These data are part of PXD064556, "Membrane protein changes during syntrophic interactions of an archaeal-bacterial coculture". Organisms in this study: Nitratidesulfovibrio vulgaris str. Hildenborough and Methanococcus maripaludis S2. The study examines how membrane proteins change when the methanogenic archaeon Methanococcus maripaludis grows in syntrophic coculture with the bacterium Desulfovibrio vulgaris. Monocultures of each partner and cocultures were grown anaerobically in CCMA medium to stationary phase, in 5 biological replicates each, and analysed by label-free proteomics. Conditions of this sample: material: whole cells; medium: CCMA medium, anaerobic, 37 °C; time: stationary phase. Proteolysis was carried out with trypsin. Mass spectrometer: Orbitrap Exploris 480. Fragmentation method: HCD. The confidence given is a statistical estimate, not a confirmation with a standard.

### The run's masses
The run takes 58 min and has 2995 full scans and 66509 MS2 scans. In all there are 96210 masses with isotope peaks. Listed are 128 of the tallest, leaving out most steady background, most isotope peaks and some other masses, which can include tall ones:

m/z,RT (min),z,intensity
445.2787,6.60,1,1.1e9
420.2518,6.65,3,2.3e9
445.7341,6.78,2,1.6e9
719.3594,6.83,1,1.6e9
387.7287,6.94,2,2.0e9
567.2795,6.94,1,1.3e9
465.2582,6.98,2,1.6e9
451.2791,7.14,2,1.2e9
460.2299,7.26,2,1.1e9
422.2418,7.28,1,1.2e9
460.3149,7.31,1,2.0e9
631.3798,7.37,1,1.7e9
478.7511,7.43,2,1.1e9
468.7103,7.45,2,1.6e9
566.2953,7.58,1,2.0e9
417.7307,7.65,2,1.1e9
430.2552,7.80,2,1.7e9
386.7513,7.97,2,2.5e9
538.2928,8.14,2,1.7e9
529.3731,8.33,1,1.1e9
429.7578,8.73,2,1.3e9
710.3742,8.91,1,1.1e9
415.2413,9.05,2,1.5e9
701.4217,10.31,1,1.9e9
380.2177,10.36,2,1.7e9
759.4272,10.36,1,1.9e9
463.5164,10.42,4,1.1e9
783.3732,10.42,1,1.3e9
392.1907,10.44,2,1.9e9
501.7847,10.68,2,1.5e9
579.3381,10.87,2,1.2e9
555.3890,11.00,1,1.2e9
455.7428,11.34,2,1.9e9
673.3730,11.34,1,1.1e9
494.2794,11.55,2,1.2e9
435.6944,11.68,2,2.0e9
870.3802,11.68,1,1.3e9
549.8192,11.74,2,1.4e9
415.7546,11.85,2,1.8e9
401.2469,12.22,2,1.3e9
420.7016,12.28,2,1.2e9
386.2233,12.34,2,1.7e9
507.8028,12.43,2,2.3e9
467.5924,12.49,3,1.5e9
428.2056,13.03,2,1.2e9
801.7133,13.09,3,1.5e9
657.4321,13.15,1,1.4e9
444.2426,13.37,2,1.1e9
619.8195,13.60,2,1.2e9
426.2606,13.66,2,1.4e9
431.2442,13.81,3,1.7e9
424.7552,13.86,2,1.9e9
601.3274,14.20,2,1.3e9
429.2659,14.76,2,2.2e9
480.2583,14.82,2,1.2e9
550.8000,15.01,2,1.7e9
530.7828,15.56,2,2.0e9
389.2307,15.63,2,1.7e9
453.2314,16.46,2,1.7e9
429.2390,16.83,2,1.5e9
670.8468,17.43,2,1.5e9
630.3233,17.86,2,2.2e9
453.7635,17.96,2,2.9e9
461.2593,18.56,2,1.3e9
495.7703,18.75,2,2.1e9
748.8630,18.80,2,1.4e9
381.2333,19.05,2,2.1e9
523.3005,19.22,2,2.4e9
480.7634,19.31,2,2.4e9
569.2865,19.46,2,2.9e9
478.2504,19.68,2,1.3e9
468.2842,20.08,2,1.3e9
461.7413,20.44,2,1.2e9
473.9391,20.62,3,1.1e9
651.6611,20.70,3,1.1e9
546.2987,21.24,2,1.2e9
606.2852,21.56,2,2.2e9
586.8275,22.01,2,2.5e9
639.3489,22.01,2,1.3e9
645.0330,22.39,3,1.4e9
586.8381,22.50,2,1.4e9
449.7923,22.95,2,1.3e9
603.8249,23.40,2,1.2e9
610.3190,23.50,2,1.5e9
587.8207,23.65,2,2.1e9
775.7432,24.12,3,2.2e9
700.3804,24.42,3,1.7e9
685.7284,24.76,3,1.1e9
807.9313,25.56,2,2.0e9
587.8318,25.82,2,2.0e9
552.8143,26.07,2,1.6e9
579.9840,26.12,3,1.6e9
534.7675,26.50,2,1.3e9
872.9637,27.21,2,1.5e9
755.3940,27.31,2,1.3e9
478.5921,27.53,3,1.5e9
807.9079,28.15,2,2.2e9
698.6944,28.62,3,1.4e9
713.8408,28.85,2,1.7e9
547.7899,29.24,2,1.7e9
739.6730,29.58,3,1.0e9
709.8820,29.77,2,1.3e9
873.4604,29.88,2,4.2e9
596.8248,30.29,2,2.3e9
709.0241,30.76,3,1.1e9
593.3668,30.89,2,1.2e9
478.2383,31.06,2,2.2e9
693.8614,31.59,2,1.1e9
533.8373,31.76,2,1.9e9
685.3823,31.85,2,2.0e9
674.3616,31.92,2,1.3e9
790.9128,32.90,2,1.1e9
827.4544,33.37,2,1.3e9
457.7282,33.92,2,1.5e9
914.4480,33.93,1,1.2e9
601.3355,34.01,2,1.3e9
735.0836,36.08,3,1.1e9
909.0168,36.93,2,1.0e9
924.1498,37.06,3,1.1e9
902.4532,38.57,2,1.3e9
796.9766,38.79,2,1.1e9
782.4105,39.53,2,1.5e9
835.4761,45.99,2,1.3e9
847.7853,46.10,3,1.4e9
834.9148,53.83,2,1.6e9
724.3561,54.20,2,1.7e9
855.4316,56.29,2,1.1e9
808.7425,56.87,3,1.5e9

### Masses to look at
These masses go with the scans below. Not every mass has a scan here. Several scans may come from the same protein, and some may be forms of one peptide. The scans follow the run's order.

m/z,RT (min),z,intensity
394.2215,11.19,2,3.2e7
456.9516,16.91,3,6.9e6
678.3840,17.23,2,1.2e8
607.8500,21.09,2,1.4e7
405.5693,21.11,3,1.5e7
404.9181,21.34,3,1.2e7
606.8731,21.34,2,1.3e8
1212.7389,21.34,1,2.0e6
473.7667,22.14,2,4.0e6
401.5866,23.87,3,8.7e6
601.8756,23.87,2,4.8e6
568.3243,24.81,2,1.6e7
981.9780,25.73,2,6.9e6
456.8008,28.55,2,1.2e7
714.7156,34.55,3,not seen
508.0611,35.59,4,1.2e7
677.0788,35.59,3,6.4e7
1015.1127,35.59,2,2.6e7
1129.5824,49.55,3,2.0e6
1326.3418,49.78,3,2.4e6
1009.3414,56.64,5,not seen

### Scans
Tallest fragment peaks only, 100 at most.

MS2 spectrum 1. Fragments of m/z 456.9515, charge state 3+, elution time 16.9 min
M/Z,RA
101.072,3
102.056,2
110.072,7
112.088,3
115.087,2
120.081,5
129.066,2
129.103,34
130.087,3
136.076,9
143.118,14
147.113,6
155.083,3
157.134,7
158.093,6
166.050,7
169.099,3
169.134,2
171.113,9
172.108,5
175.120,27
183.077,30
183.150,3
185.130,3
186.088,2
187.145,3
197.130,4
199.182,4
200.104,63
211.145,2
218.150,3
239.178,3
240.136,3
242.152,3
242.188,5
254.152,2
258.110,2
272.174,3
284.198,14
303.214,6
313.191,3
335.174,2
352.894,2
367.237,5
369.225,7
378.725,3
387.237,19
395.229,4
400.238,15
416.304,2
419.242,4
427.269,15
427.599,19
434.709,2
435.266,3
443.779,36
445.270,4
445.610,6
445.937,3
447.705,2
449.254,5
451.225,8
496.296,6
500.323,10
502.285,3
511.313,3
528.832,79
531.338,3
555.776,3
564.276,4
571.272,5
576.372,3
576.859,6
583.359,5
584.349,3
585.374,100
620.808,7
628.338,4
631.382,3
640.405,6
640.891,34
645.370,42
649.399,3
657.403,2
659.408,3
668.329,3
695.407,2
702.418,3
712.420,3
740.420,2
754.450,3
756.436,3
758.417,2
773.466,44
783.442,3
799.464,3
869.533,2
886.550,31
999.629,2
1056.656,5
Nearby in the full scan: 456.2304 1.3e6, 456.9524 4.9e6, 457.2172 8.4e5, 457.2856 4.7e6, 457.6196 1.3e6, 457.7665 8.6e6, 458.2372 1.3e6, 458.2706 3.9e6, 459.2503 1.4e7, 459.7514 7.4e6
Assignment: AQLGILKDNIKR (almost certain)
Ion assignments:
175.120 y1
303.214 y2
416.304 y3
645.370 y5
773.466 y6
387.237 y6²⁺
886.550 y7
443.779 y7²⁺
999.629 y8
500.323 y8²⁺
1056.656 y9
528.832 y9²⁺
585.374 y10²⁺
649.399 y11²⁺
200.104 b2
313.191 b3
158.093 y1-NH3
628.338 y5-NH3
756.436 y6-NH3
378.725 y6-NH3²⁺
435.266 y7-NH3²⁺
576.372 y10-H2O²⁺
576.859 y10-NH3²⁺
640.405 y11-H2O²⁺
640.891 y11-NH3²⁺
183.077 b2-NH3
172.108 a2
143.118 int LG-CO
171.113 int LG
242.152 int QL
242.188 int LK
284.198 int LGI
101.072 imm Q
112.088 imm R-NH3

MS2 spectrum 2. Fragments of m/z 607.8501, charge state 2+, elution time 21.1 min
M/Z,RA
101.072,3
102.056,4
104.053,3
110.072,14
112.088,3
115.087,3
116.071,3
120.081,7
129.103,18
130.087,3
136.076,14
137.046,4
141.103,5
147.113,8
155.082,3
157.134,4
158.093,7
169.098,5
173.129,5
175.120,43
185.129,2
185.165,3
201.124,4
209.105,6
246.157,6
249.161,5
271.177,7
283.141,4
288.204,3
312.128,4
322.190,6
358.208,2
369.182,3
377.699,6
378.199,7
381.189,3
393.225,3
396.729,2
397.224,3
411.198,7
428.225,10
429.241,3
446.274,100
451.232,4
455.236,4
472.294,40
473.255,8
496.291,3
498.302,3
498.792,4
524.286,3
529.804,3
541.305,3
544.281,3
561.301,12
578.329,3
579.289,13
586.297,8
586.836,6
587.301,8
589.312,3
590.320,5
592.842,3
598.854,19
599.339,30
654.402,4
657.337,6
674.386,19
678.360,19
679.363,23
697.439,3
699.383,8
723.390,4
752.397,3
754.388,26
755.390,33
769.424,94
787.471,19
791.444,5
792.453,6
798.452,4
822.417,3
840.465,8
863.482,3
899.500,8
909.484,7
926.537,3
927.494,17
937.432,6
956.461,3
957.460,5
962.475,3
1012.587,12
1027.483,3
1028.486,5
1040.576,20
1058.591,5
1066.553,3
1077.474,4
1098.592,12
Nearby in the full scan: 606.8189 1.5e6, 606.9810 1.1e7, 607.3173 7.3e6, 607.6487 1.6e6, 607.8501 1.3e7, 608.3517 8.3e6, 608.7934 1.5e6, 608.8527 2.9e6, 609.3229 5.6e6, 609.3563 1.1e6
Assignment: VGDRILDASLR (almost certain)
Ion assignments:
175.120 y1
288.204 y2
446.274 y4
561.301 y5
674.386 y6
787.471 y7
472.294 y8²⁺
1058.591 y9
529.804 y9²⁺
428.225 b4
654.402 b6
769.424 b7
840.465 b8
927.494 b9
1040.576 b10
158.093 y1-NH3
271.177 y2-NH3
358.208 y3-NH3
1098.592 y10-NH3
411.198 b4-NH3
524.286 b5-NH3
752.397 b7-NH3
909.484 b9-H2O
129.103 a2
899.500 a9
1012.587 a10
599.339 parent-NH3²⁺
173.129 int SL-CO
201.124 int SL
112.088 imm R-NH3
Further peaks fit a co-eluting peptide: AHLEQVLASDPANPEAR/3 at m/z 606.65, with b2 209.105, y2 246.157, b3 322.190, b4 451.232, b5 579.289, y5 586.297, y6 657.337, b6 678.360, y7 754.388, b7 791.444, y10 1027.483

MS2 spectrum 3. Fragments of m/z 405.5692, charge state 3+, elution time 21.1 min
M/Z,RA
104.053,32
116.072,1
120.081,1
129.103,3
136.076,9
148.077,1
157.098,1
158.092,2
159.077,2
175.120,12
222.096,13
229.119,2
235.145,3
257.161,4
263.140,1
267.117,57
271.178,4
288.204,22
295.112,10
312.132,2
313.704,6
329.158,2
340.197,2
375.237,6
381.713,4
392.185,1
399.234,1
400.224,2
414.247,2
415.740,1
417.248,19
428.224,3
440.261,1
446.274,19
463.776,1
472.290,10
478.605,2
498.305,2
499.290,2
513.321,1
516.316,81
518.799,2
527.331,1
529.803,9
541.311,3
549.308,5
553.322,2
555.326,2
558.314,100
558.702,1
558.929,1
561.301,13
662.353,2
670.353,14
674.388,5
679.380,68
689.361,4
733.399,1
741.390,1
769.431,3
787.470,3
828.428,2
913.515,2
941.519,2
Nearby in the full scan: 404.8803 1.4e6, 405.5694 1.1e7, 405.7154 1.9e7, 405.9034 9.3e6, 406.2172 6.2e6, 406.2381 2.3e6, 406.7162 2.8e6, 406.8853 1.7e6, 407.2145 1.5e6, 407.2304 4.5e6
Same neutral mass as scan 2, at another charge and at about the same time. The peaks in common include that scan's y1, y2, y4, y5, y6, y7, y8²⁺ and y9²⁺.
Assignment: VGDRILDASLR (almost certain)
Ion assignments:
175.120 y1
288.204 y2
375.237 y3
446.274 y4
561.301 y5
674.388 y6
787.470 y7
472.290 y8²⁺
529.803 y9²⁺
558.314 y10²⁺
157.098 b2
428.224 b4
541.311 b5
769.431 b7
158.092 y1-NH3
271.178 y2-NH3
463.776 y8-NH3²⁺
549.308 y10-H2O²⁺
129.103 a2
513.321 a5
329.158 int GDR
498.305 int DRIL

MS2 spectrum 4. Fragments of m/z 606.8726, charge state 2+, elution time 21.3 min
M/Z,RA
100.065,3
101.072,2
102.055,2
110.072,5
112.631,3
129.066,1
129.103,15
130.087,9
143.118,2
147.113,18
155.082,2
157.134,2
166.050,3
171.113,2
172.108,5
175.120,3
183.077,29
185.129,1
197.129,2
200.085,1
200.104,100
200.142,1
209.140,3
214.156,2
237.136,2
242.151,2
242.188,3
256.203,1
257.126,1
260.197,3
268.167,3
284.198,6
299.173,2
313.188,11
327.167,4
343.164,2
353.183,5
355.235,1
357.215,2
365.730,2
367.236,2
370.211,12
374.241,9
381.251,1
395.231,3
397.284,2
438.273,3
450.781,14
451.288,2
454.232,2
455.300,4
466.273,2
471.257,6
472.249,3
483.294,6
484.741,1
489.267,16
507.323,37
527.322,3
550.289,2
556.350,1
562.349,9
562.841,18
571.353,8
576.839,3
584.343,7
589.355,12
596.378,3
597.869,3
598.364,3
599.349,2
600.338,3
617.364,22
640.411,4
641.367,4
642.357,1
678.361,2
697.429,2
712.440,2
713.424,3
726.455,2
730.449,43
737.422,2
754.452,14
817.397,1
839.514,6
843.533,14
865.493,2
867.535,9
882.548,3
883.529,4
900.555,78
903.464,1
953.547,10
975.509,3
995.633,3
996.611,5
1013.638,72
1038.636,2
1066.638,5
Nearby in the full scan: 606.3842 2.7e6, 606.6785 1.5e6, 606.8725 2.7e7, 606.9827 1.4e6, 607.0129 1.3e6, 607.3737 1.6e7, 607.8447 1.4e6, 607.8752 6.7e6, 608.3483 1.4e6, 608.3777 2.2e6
Compared with scan 1, this peptide measures about 156.10 Da lighter. Recurring here: that scan's b2 and b3. Shifted by that mass: that scan's y2 to 147.113 (y1 here), y3 to 260.197 (y2 here), y5 to 489.267 (y4 here), y6 to 617.364 (y5 here), y7 to 730.449 (y6 here).
Assignment: AQLGILKDNIK (almost certain)
Ion assignments:
147.113 y1
260.197 y2
374.241 y3
489.267 y4
617.364 y5
730.449 y6
365.730 y6²⁺
843.533 y7
900.555 y8
450.781 y8²⁺
1013.638 y9
507.323 y9²⁺
571.353 y10²⁺
200.104 b2
313.188 b3
370.211 b4
483.294 b5
596.378 b6
953.547 b9
1066.638 b10
129.103 y1-H2O
130.087 y1-NH3
242.188 y2-H2O
357.215 y3-NH3
471.257 y4-H2O
599.349 y5-H2O
600.338 y5-NH3
712.440 y6-H2O
713.424 y6-NH3
882.548 y8-H2O
883.529 y8-NH3
995.633 y9-H2O
996.611 y9-NH3
562.349 y10-H2O²⁺
562.841 y10-NH3²⁺
183.077 b2-NH3
353.183 b4-NH3
172.108 a2
455.300 a5
1038.636 a10
597.869 parent-H2O²⁺
598.364 parent-NH3²⁺
143.118 int LG-CO
171.113 int LG
214.156 int QL-CO
242.151 int QL
284.198 int LGI
299.173 int QLG
343.164 int DNI
397.284 int LGIL
101.072 imm Q

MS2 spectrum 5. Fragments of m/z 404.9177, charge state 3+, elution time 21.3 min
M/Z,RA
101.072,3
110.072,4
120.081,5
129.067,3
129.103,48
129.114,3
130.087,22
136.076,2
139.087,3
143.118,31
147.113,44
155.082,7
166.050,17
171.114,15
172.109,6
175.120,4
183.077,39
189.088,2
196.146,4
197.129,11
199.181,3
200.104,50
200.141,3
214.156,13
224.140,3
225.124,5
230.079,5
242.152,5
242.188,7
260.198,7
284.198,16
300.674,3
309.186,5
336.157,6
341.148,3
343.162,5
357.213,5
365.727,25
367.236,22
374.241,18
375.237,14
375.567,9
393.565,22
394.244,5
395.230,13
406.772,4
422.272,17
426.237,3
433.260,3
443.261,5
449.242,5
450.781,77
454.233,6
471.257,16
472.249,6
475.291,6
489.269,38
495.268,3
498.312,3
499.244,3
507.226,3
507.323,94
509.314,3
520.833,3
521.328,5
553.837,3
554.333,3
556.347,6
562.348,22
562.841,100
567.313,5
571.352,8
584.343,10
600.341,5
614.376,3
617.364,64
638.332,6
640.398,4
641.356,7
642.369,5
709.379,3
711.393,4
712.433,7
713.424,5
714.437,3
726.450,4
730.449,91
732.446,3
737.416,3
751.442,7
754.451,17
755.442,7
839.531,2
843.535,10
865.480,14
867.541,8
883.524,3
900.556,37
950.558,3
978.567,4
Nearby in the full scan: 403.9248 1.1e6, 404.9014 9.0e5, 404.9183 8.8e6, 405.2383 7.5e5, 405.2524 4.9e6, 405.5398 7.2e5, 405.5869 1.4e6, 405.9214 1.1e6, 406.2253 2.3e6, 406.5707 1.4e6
The same neutral mass as scan 4, at another charge and at about the same time. Shared peaks include scan 4's y5, y6, y6²⁺, y7, y8, y8²⁺, y9²⁺ and y10²⁺.
Assignment: AQLGILKDNIK (almost certain)
Ion assignments:
147.113 y1
260.198 y2
374.241 y3
489.269 y4
617.364 y5
309.186 y5²⁺
730.449 y6
365.727 y6²⁺
843.535 y7
422.272 y7²⁺
900.556 y8
450.781 y8²⁺
507.323 y9²⁺
571.352 y10²⁺
200.104 b2
129.103 y1-H2O
130.087 y1-NH3
242.188 y2-H2O
357.213 y3-NH3
471.257 y4-H2O
600.341 y5-NH3
300.674 y5-NH3²⁺
712.433 y6-H2O
713.424 y6-NH3
883.524 y8-NH3
562.348 y10-H2O²⁺
562.841 y10-NH3²⁺
183.077 b2-NH3
172.109 a2
143.118 int LG-CO
171.114 int LG
214.156 int QL-CO
230.079 int DN
242.152 int QL
284.198 int LGI
343.162 int DNI
101.072 imm Q

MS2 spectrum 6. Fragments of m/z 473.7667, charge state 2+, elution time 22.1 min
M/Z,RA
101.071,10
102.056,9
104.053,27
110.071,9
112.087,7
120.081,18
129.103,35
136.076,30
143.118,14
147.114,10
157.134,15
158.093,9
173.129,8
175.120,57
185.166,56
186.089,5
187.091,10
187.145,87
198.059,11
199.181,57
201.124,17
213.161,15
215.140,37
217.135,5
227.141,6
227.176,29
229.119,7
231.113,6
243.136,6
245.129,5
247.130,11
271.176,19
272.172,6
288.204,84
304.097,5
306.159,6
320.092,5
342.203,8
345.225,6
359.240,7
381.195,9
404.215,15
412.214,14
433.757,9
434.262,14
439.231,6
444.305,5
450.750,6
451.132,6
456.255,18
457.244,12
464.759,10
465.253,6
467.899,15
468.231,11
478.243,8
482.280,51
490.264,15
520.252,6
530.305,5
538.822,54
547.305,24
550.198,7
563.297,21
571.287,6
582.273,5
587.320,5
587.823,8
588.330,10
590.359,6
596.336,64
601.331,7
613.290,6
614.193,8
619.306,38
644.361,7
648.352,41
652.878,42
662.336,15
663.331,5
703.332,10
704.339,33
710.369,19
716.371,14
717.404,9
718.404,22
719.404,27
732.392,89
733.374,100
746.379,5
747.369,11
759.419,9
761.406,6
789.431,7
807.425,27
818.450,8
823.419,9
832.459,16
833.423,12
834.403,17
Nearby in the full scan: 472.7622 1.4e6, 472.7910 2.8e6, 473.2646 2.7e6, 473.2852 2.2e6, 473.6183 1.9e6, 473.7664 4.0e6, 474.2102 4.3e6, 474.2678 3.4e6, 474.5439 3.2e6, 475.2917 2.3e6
Assignment: TLLESDLR (almost certain)
Ion assignments:
175.120 y1
288.204 y2
490.264 y4
619.306 y5
732.392 y6
215.140 b2
158.093 y1-NH3
271.176 y2-NH3
187.145 a2
464.759 parent-H2O²⁺
465.253 parent-NH3²⁺
102.056 imm E
112.087 imm R-NH3
Further peaks fit a co-eluting peptide: MM[Oxidation]GDYPFEMRK/3 at m/z 474.21, with y1 147.114, b4 451.132, y4 563.297, b5 614.193, y5 710.369, y6 807.425

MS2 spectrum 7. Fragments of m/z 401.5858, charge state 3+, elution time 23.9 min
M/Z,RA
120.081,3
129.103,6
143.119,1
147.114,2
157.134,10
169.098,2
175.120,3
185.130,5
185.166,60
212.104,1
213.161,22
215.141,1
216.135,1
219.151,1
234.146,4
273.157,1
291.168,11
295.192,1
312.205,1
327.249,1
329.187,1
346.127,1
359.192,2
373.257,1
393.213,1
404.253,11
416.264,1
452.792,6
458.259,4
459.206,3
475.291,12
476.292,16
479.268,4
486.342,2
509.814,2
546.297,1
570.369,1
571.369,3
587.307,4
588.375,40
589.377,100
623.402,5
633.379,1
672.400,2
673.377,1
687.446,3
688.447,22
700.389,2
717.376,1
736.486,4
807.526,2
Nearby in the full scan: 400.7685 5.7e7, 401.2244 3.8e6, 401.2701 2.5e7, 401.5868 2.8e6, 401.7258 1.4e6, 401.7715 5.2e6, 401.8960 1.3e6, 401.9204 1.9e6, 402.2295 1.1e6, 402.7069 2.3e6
Assignment: ALNPALHIVVR (highly likely)
Ion assignments:
175.120 y1
373.257 y3
486.342 y4
623.402 y5
312.205 y5²⁺
736.486 y6
807.526 y7
452.792 y8²⁺
509.814 y9²⁺
185.130 b2
157.134 a2
Further peaks fit a co-eluting peptide: LVLALGSK/2 at m/z 400.77, with y1 147.114, b2 213.161, y2 234.146, y3 291.168, y4 404.253, y5 475.291, y6 588.375, y7 687.446

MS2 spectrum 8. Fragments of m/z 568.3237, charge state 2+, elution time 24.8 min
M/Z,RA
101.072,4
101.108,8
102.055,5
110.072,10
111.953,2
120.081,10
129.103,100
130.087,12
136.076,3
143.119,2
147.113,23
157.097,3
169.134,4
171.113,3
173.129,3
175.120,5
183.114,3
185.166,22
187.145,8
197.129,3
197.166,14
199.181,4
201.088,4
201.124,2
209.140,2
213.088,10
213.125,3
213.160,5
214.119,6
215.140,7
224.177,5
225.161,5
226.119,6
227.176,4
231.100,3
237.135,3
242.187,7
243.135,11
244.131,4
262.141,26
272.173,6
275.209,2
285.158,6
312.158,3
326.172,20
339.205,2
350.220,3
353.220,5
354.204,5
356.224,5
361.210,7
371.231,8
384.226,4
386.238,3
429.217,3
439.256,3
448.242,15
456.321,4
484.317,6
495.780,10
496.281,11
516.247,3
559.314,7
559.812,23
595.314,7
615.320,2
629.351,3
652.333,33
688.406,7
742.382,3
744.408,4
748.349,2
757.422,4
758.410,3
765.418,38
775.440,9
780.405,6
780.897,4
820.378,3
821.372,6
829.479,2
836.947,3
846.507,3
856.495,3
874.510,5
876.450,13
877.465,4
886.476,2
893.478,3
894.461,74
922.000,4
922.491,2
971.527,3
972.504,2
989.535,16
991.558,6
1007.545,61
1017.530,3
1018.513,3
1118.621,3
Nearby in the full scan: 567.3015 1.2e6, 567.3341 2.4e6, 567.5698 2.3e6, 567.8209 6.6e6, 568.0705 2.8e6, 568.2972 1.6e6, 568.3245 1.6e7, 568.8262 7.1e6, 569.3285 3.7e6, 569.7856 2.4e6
Assignment: KLELGFSVDK (almost certain)
Ion assignments:
147.113 y1
262.141 y2
361.210 y3
448.242 y4
595.314 y5
652.333 y6
765.418 y7
894.461 y8
1007.545 y9
242.187 b2
371.231 b3
484.317 b4
688.406 b6
775.440 b7
874.510 b8
989.535 b9
129.103 y1-H2O
130.087 y1-NH3
244.131 y2-H2O
876.450 y8-H2O
224.177 b2-H2O
225.161 b2-NH3
353.220 b3-H2O
354.204 b3-NH3
757.422 b7-H2O
758.410 b7-NH3
856.495 b8-H2O
971.527 b9-H2O
972.504 b9-NH3
101.108 a1
456.321 a4
846.507 a8
559.314 parent-H2O²⁺
559.812 parent-NH3²⁺
143.119 int LG-CO
171.113 int LG
215.140 int LE-CO
243.135 int LE
102.055 imm E
120.081 imm F

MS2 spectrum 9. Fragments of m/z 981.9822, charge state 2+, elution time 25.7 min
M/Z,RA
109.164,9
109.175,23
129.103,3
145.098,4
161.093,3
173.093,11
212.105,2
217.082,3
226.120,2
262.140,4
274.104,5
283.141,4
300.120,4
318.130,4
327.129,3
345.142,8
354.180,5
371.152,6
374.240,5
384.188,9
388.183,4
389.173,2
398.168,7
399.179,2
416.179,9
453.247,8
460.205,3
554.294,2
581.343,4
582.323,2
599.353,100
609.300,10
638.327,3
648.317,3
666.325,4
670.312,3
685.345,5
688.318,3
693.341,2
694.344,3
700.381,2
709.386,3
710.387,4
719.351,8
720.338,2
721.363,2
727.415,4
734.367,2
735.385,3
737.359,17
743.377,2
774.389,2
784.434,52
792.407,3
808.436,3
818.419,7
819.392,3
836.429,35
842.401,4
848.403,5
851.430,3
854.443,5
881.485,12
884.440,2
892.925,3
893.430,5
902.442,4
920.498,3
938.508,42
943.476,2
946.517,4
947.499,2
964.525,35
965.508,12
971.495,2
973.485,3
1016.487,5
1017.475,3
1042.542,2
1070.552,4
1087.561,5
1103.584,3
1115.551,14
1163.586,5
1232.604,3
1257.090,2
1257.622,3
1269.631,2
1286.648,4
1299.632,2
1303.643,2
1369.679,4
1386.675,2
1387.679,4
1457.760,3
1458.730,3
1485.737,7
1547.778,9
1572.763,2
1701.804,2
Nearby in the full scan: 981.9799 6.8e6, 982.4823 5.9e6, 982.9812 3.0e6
Assignment: ATGDAPFAERVPSSVSETAA (almost certain)
Ion assignments:
161.093 y2
262.140 y3
848.403 y9
1103.584 y11
1232.604 y12
1303.643 y13
1547.778 y15
774.389 y15²⁺
173.093 b2
345.142 b4
416.179 b5
1016.487 b10
1115.551 b11
1299.632 b13
1386.675 b14
1485.737 b15
743.377 b15²⁺
1572.763 b16
1701.804 b17
460.205 y5-H2O
212.105 b3-H2O
327.129 b4-H2O
398.168 b5-H2O
734.367 b15-H2O²⁺
842.401 b17-H2O²⁺
892.925 b18-H2O²⁺
893.430 b18-NH3²⁺
145.098 a2
388.183 a5
1087.561 a11

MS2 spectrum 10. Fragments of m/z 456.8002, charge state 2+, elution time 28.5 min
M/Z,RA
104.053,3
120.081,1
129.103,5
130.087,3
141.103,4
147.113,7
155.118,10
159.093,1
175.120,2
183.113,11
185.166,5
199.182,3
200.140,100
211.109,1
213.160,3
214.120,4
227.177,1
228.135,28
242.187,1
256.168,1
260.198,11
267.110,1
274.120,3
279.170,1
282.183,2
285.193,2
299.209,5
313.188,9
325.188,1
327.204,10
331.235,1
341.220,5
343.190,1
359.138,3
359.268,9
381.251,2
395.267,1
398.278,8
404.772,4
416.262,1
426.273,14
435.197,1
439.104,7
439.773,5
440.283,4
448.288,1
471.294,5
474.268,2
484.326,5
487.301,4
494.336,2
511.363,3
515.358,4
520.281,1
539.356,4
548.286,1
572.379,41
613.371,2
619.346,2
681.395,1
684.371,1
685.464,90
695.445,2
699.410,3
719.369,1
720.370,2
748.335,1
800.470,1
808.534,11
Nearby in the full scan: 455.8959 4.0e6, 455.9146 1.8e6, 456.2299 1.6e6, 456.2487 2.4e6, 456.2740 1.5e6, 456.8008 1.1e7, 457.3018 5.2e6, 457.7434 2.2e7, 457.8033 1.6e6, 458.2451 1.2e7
Assignment: NILGGVVLK (almost certain)
Ion assignments:
147.113 y1
260.198 y2
359.268 y3
515.358 y5
572.379 y6
685.464 y7
228.135 b2
341.220 b3
129.103 y1-H2O
130.087 y1-NH3
242.187 y2-H2O
211.109 b2-NH3
200.140 a2
448.288 parent-NH3²⁺
185.166 int VL-CO
199.182 int IL-CO
213.160 int VL
214.120 int GGV
227.177 int IL
256.168 int GVV
313.188 int GGVV
327.204 int LGGV

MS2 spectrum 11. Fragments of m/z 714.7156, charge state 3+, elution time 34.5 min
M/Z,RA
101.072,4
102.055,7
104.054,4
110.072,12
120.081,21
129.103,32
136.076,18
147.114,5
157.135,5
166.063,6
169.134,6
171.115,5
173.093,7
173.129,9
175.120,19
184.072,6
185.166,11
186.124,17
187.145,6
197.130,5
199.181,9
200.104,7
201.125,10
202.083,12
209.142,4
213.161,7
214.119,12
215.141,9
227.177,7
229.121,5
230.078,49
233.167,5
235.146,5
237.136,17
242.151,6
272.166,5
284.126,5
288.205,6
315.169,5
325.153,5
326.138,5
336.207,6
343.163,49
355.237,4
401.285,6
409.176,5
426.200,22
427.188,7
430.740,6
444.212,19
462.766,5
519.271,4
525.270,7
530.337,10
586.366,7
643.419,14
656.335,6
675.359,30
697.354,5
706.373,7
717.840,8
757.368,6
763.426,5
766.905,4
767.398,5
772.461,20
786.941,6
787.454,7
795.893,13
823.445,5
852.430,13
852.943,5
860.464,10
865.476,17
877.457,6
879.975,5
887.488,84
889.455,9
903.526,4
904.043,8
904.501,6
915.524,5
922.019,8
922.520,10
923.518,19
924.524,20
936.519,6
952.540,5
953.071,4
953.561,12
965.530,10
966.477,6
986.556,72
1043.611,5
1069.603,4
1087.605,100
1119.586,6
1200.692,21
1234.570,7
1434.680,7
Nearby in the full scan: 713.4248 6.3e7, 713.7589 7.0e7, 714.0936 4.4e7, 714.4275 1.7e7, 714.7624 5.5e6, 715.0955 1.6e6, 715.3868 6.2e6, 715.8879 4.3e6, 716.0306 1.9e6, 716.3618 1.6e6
Assignment: no reliable match

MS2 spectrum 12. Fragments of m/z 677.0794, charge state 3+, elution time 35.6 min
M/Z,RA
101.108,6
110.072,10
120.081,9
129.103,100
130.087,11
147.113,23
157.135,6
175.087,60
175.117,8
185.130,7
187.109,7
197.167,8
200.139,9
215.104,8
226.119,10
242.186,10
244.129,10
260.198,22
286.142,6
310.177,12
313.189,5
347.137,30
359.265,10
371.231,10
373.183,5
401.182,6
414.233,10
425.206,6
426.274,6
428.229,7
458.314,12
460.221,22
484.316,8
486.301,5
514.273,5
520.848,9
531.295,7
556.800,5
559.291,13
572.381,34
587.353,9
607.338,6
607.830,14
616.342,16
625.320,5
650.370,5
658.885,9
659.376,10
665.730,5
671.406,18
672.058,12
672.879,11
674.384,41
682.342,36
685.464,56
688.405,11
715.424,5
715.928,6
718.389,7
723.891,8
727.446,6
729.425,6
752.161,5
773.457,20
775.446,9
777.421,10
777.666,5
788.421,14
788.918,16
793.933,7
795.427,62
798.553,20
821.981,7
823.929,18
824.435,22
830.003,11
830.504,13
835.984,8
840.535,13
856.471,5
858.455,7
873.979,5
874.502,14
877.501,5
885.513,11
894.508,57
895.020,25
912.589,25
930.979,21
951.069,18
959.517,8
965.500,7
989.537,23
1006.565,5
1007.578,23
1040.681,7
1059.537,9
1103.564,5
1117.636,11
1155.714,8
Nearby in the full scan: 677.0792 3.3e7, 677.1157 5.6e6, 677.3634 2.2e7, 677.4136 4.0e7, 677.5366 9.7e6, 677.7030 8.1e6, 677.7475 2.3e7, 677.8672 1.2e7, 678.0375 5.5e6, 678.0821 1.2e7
Against scan 8, this peptide measures about 893.58 Da heavier. Recurring here: that scan's b2, b3, b4, b6, b7, b8, b9 and y1. Moved by the same mass: that scan's y2 to 1155.714 (y11 here).
Assignment: KLELGFSVDKNILGGVVLK (almost certain)
Ion assignments:
147.113 y1
260.198 y2
359.265 y3
572.381 y6
685.464 y7
798.553 y8
912.589 y9
1040.681 y10
520.848 y10²⁺
1155.714 y11
671.406 y13²⁺
773.457 y15²⁺
830.003 y16²⁺
894.508 y17²⁺
951.069 y18²⁺
242.186 b2
371.231 b3
484.316 b4
688.405 b6
775.446 b7
874.502 b8
989.537 b9
1117.636 b10
616.342 b11²⁺
672.879 b12²⁺
729.425 b13²⁺
835.984 b16²⁺
885.513 b17²⁺
129.103 y1-H2O
130.087 y1-NH3
607.338 b11-H2O²⁺
607.830 b11-NH3²⁺
101.108 a1
313.189 int GGVV
120.081 imm F
830.504 y16²⁺+i
Further peaks fit a co-eluting peptide: LADVLHERVVGQEEAVDAVSEAVLR/4 at m/z 676.87, with b2 185.130, y4 458.314, y5 587.353, y6 674.384, y9 959.517

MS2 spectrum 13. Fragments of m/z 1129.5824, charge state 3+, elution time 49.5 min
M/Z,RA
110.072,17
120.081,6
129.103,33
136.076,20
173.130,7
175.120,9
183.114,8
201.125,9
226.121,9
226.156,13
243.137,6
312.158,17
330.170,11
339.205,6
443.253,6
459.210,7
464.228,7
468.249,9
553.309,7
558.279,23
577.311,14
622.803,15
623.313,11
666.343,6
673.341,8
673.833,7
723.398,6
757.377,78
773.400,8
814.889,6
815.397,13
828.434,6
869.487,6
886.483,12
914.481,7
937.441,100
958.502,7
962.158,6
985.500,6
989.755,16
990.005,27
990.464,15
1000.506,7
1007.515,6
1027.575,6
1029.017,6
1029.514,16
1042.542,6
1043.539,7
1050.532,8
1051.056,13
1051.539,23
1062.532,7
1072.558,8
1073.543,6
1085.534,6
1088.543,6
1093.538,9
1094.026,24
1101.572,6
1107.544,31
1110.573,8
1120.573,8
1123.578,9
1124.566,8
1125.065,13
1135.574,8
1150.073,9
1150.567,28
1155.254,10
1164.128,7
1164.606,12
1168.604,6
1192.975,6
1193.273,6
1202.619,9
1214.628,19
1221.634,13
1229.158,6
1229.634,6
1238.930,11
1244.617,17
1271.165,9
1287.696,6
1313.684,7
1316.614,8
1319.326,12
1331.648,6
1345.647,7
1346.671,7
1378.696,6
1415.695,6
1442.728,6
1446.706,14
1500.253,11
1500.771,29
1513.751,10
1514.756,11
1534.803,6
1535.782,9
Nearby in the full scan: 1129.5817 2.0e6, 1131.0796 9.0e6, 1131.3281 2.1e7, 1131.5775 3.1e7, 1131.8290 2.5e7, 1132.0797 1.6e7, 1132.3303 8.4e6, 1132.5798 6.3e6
Assignment: unidentified
Some peaks fit a peptide that may have been co-isolated: VTELDPKQQAGYLADEDVLKIESVLEDPATHGIPSWMFNR/4 at m/z 1128.83, with y1 175.120, b2 201.125, b4 443.253, b5 558.279, y7 937.441, y9 1107.544, b10 1110.573, y11 1345.647

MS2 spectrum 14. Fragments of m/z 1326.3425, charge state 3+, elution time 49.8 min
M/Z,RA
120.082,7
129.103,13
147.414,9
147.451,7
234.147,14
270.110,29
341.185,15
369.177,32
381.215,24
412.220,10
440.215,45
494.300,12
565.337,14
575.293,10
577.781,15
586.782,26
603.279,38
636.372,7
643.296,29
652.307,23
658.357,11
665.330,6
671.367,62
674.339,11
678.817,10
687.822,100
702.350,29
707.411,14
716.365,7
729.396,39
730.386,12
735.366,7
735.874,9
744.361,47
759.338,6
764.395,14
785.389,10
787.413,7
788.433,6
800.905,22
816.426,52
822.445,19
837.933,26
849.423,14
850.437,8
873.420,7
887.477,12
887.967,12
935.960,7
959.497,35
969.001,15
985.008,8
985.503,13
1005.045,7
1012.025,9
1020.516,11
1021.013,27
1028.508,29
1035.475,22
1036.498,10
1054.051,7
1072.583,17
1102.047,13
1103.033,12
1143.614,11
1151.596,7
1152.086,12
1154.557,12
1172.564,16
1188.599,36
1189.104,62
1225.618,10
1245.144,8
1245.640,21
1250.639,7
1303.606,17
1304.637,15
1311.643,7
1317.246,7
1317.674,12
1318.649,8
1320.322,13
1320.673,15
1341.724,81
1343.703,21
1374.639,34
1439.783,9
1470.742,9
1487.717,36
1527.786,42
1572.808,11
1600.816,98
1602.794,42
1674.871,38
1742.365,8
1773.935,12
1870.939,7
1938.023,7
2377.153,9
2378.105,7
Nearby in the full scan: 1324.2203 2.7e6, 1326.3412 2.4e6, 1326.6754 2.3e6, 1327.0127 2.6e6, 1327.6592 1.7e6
Assignment: RGETTLASPDGSMALLPGDVAYVFGEPTALHDAAALFSK at M+1 (almost certain)
Ion assignments:
234.147 y2
381.215 y3
494.300 y4
565.337 y5
636.372 y6
707.411 y7
822.445 y8
959.497 y9
1072.583 y10
1143.614 y11
1341.724 y13
671.367 y13²⁺
1470.742 y14
735.874 y14²⁺
1527.786 y15
764.395 y15²⁺
1674.871 y16
837.933 y16²⁺
1773.935 y17
887.477 y17²⁺
969.001 y18²⁺
1054.051 y20²⁺
1188.599 y23²⁺
1245.144 y24²⁺
658.357 b6
729.396 b7
816.426 b8
1028.508 b10
1172.564 b12
586.782 b12²⁺
1303.606 b13
652.307 b13²⁺
1374.639 b14
687.822 b14²⁺
1487.717 b15
744.361 b15²⁺
1600.816 b16
800.905 b16²⁺
849.423 b17²⁺
985.008 b20²⁺
1020.516 b21²⁺
1102.047 b22²⁺
1151.596 b23²⁺
129.103 y1-H2O
1103.033 y21-NH3²⁺
1154.557 b12-H2O
577.781 b12-H2O²⁺
643.296 b13-H2O²⁺
678.817 b14-H2O²⁺
735.366 b15-H2O²⁺
788.433 a8
1572.808 a16
1320.322 parent-NH3³⁺
270.110 int PDG
369.177 int PGDV
440.215 int PGDVA
603.279 int PGDVAY
120.082 imm F
985.503 b20²⁺+i
1021.013 b21²⁺+i
1189.104 y23²⁺+i
1245.640 y24²⁺+i

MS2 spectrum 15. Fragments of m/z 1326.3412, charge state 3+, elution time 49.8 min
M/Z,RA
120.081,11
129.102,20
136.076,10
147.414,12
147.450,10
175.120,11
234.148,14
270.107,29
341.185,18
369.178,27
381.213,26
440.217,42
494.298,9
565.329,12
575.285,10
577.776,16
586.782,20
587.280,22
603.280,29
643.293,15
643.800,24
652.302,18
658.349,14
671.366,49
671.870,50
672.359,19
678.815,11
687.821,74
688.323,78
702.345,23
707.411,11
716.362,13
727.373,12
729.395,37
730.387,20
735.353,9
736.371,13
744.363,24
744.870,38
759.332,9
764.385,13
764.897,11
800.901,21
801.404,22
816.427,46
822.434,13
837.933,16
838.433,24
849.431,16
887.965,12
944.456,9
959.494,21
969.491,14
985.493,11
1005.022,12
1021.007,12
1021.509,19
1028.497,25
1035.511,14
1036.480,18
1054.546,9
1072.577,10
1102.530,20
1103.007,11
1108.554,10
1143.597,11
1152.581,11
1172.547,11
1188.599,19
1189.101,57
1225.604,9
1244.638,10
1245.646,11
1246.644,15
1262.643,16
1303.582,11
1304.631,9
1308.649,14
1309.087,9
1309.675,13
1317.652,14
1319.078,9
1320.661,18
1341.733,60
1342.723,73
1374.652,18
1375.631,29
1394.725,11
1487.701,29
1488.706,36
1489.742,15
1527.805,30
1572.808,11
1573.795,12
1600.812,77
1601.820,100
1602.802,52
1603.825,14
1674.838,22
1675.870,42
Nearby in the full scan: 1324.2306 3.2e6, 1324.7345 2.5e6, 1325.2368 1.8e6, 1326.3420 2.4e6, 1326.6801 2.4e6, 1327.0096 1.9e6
Assignment: RGETTLASPDGSMALLPGDVAYVFGEPTALHDAAALFSK at M+1 (almost certain)
Ion assignments:
234.148 y2
381.213 y3
494.298 y4
565.329 y5
707.411 y7
822.434 y8
959.494 y9
1072.577 y10
1143.597 y11
1341.733 y13
671.366 y13²⁺
1527.805 y15
764.385 y15²⁺
1674.838 y16
837.933 y16²⁺
1188.599 y23²⁺
658.349 b6
729.395 b7
816.427 b8
1028.497 b10
1172.547 b12
586.782 b12²⁺
1303.582 b13
652.302 b13²⁺
1374.652 b14
687.821 b14²⁺
1487.701 b15
744.363 b15²⁺
1600.812 b16
800.901 b16²⁺
849.431 b17²⁺
129.102 y1-H2O
727.373 y14-NH3²⁺
577.776 b12-H2O²⁺
643.293 b13-H2O²⁺
643.800 b13-NH3²⁺
678.815 b14-H2O²⁺
735.353 b15-H2O²⁺
1572.808 a16
270.107 int PDG
369.178 int PGDV
440.217 int PGDVA
603.280 int PGDVAY
120.081 imm F
136.076 imm Y
587.280 b12²⁺+i
671.870 y13²⁺+i
688.323 b14²⁺+i
744.870 b15²⁺+i
801.404 b16²⁺+i
838.433 y16²⁺+i
1189.101 y23²⁺+i
1488.706 b15+i
1601.820 b16+i

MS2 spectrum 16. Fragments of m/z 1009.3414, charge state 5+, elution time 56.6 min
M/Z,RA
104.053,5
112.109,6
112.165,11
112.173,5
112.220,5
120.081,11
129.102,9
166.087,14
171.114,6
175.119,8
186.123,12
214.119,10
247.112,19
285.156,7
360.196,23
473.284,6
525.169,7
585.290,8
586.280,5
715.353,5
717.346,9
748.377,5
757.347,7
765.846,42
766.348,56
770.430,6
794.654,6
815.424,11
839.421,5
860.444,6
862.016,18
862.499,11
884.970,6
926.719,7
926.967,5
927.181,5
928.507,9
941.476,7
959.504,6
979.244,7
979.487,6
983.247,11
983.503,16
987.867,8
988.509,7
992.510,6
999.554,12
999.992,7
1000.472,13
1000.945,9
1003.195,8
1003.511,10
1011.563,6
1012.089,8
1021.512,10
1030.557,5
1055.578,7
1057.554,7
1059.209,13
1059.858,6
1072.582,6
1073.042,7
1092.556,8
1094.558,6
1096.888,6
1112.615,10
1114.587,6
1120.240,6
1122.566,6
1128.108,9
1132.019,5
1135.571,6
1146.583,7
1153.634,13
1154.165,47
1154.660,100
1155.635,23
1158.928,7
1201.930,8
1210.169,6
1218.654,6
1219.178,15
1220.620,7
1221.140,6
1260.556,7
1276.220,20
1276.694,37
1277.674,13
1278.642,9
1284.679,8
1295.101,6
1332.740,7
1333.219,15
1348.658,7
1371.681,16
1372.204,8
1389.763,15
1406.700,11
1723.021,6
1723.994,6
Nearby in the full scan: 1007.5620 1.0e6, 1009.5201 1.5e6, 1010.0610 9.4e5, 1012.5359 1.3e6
Assignment: no peptide assigned

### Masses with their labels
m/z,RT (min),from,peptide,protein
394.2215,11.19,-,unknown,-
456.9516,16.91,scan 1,AQLGILKDNIKR,atpH
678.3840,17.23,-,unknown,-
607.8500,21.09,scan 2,VGDRILDASLR,atpH
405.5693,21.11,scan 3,VGDRILDASLR,atpH
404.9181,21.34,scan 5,AQLGILKDNIK,atpH
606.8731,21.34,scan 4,AQLGILKDNIK,atpH
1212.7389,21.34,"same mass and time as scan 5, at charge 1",AQLGILKDNIK,atpH
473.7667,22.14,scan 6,TLLESDLR,"Glutathione-regulated potassium-efflux system protein KefB, putative (Q729P8)"
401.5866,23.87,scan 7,ALNPALHIVVR,"Glutathione-regulated potassium-efflux system protein KefB, putative (Q729P8)"
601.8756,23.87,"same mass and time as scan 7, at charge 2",ALNPALHIVVR,"Glutathione-regulated potassium-efflux system protein KefB, putative (Q729P8)"
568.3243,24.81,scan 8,KLELGFSVDK,atpH
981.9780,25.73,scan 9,ATGDAPFAERVPSSVSETAA,"Glutathione-regulated potassium-efflux system protein KefB, putative (Q729P8)"
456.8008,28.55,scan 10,NILGGVVLK,atpH
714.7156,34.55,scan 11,unknown,-
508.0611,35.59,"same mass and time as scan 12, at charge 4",KLELGFSVDKNILGGVVLK,atpH
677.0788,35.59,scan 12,KLELGFSVDKNILGGVVLK,atpH
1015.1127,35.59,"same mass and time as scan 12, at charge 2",KLELGFSVDKNILGGVVLK,atpH
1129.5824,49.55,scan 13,unknown,-
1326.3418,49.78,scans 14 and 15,RGETTLASPDGSMALLPGDVAYVFGEPTALHDAAALFSK at M+1,"Glutathione-regulated potassium-efflux system protein KefB, putative (Q729P8)"
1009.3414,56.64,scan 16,unknown,-

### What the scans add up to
- Scans 1, 2, 3, 4, 5, 8, 10 and 12: 6 peptides of ATP synthase subunit delta (atpH, Q72E01, Nitratidesulfovibrio vulgaris). These scans cover residues 140-181 of its 183 residues.
- Scans 6, 7, 9, 14 and 15: 4 peptides of Glutathione-regulated potassium-efflux system protein KefB, putative (DVU_2302, Q729P8, Nitratidesulfovibrio vulgaris). These scans cover residues 489-499, 595-602 and 614-672 of its 672 residues.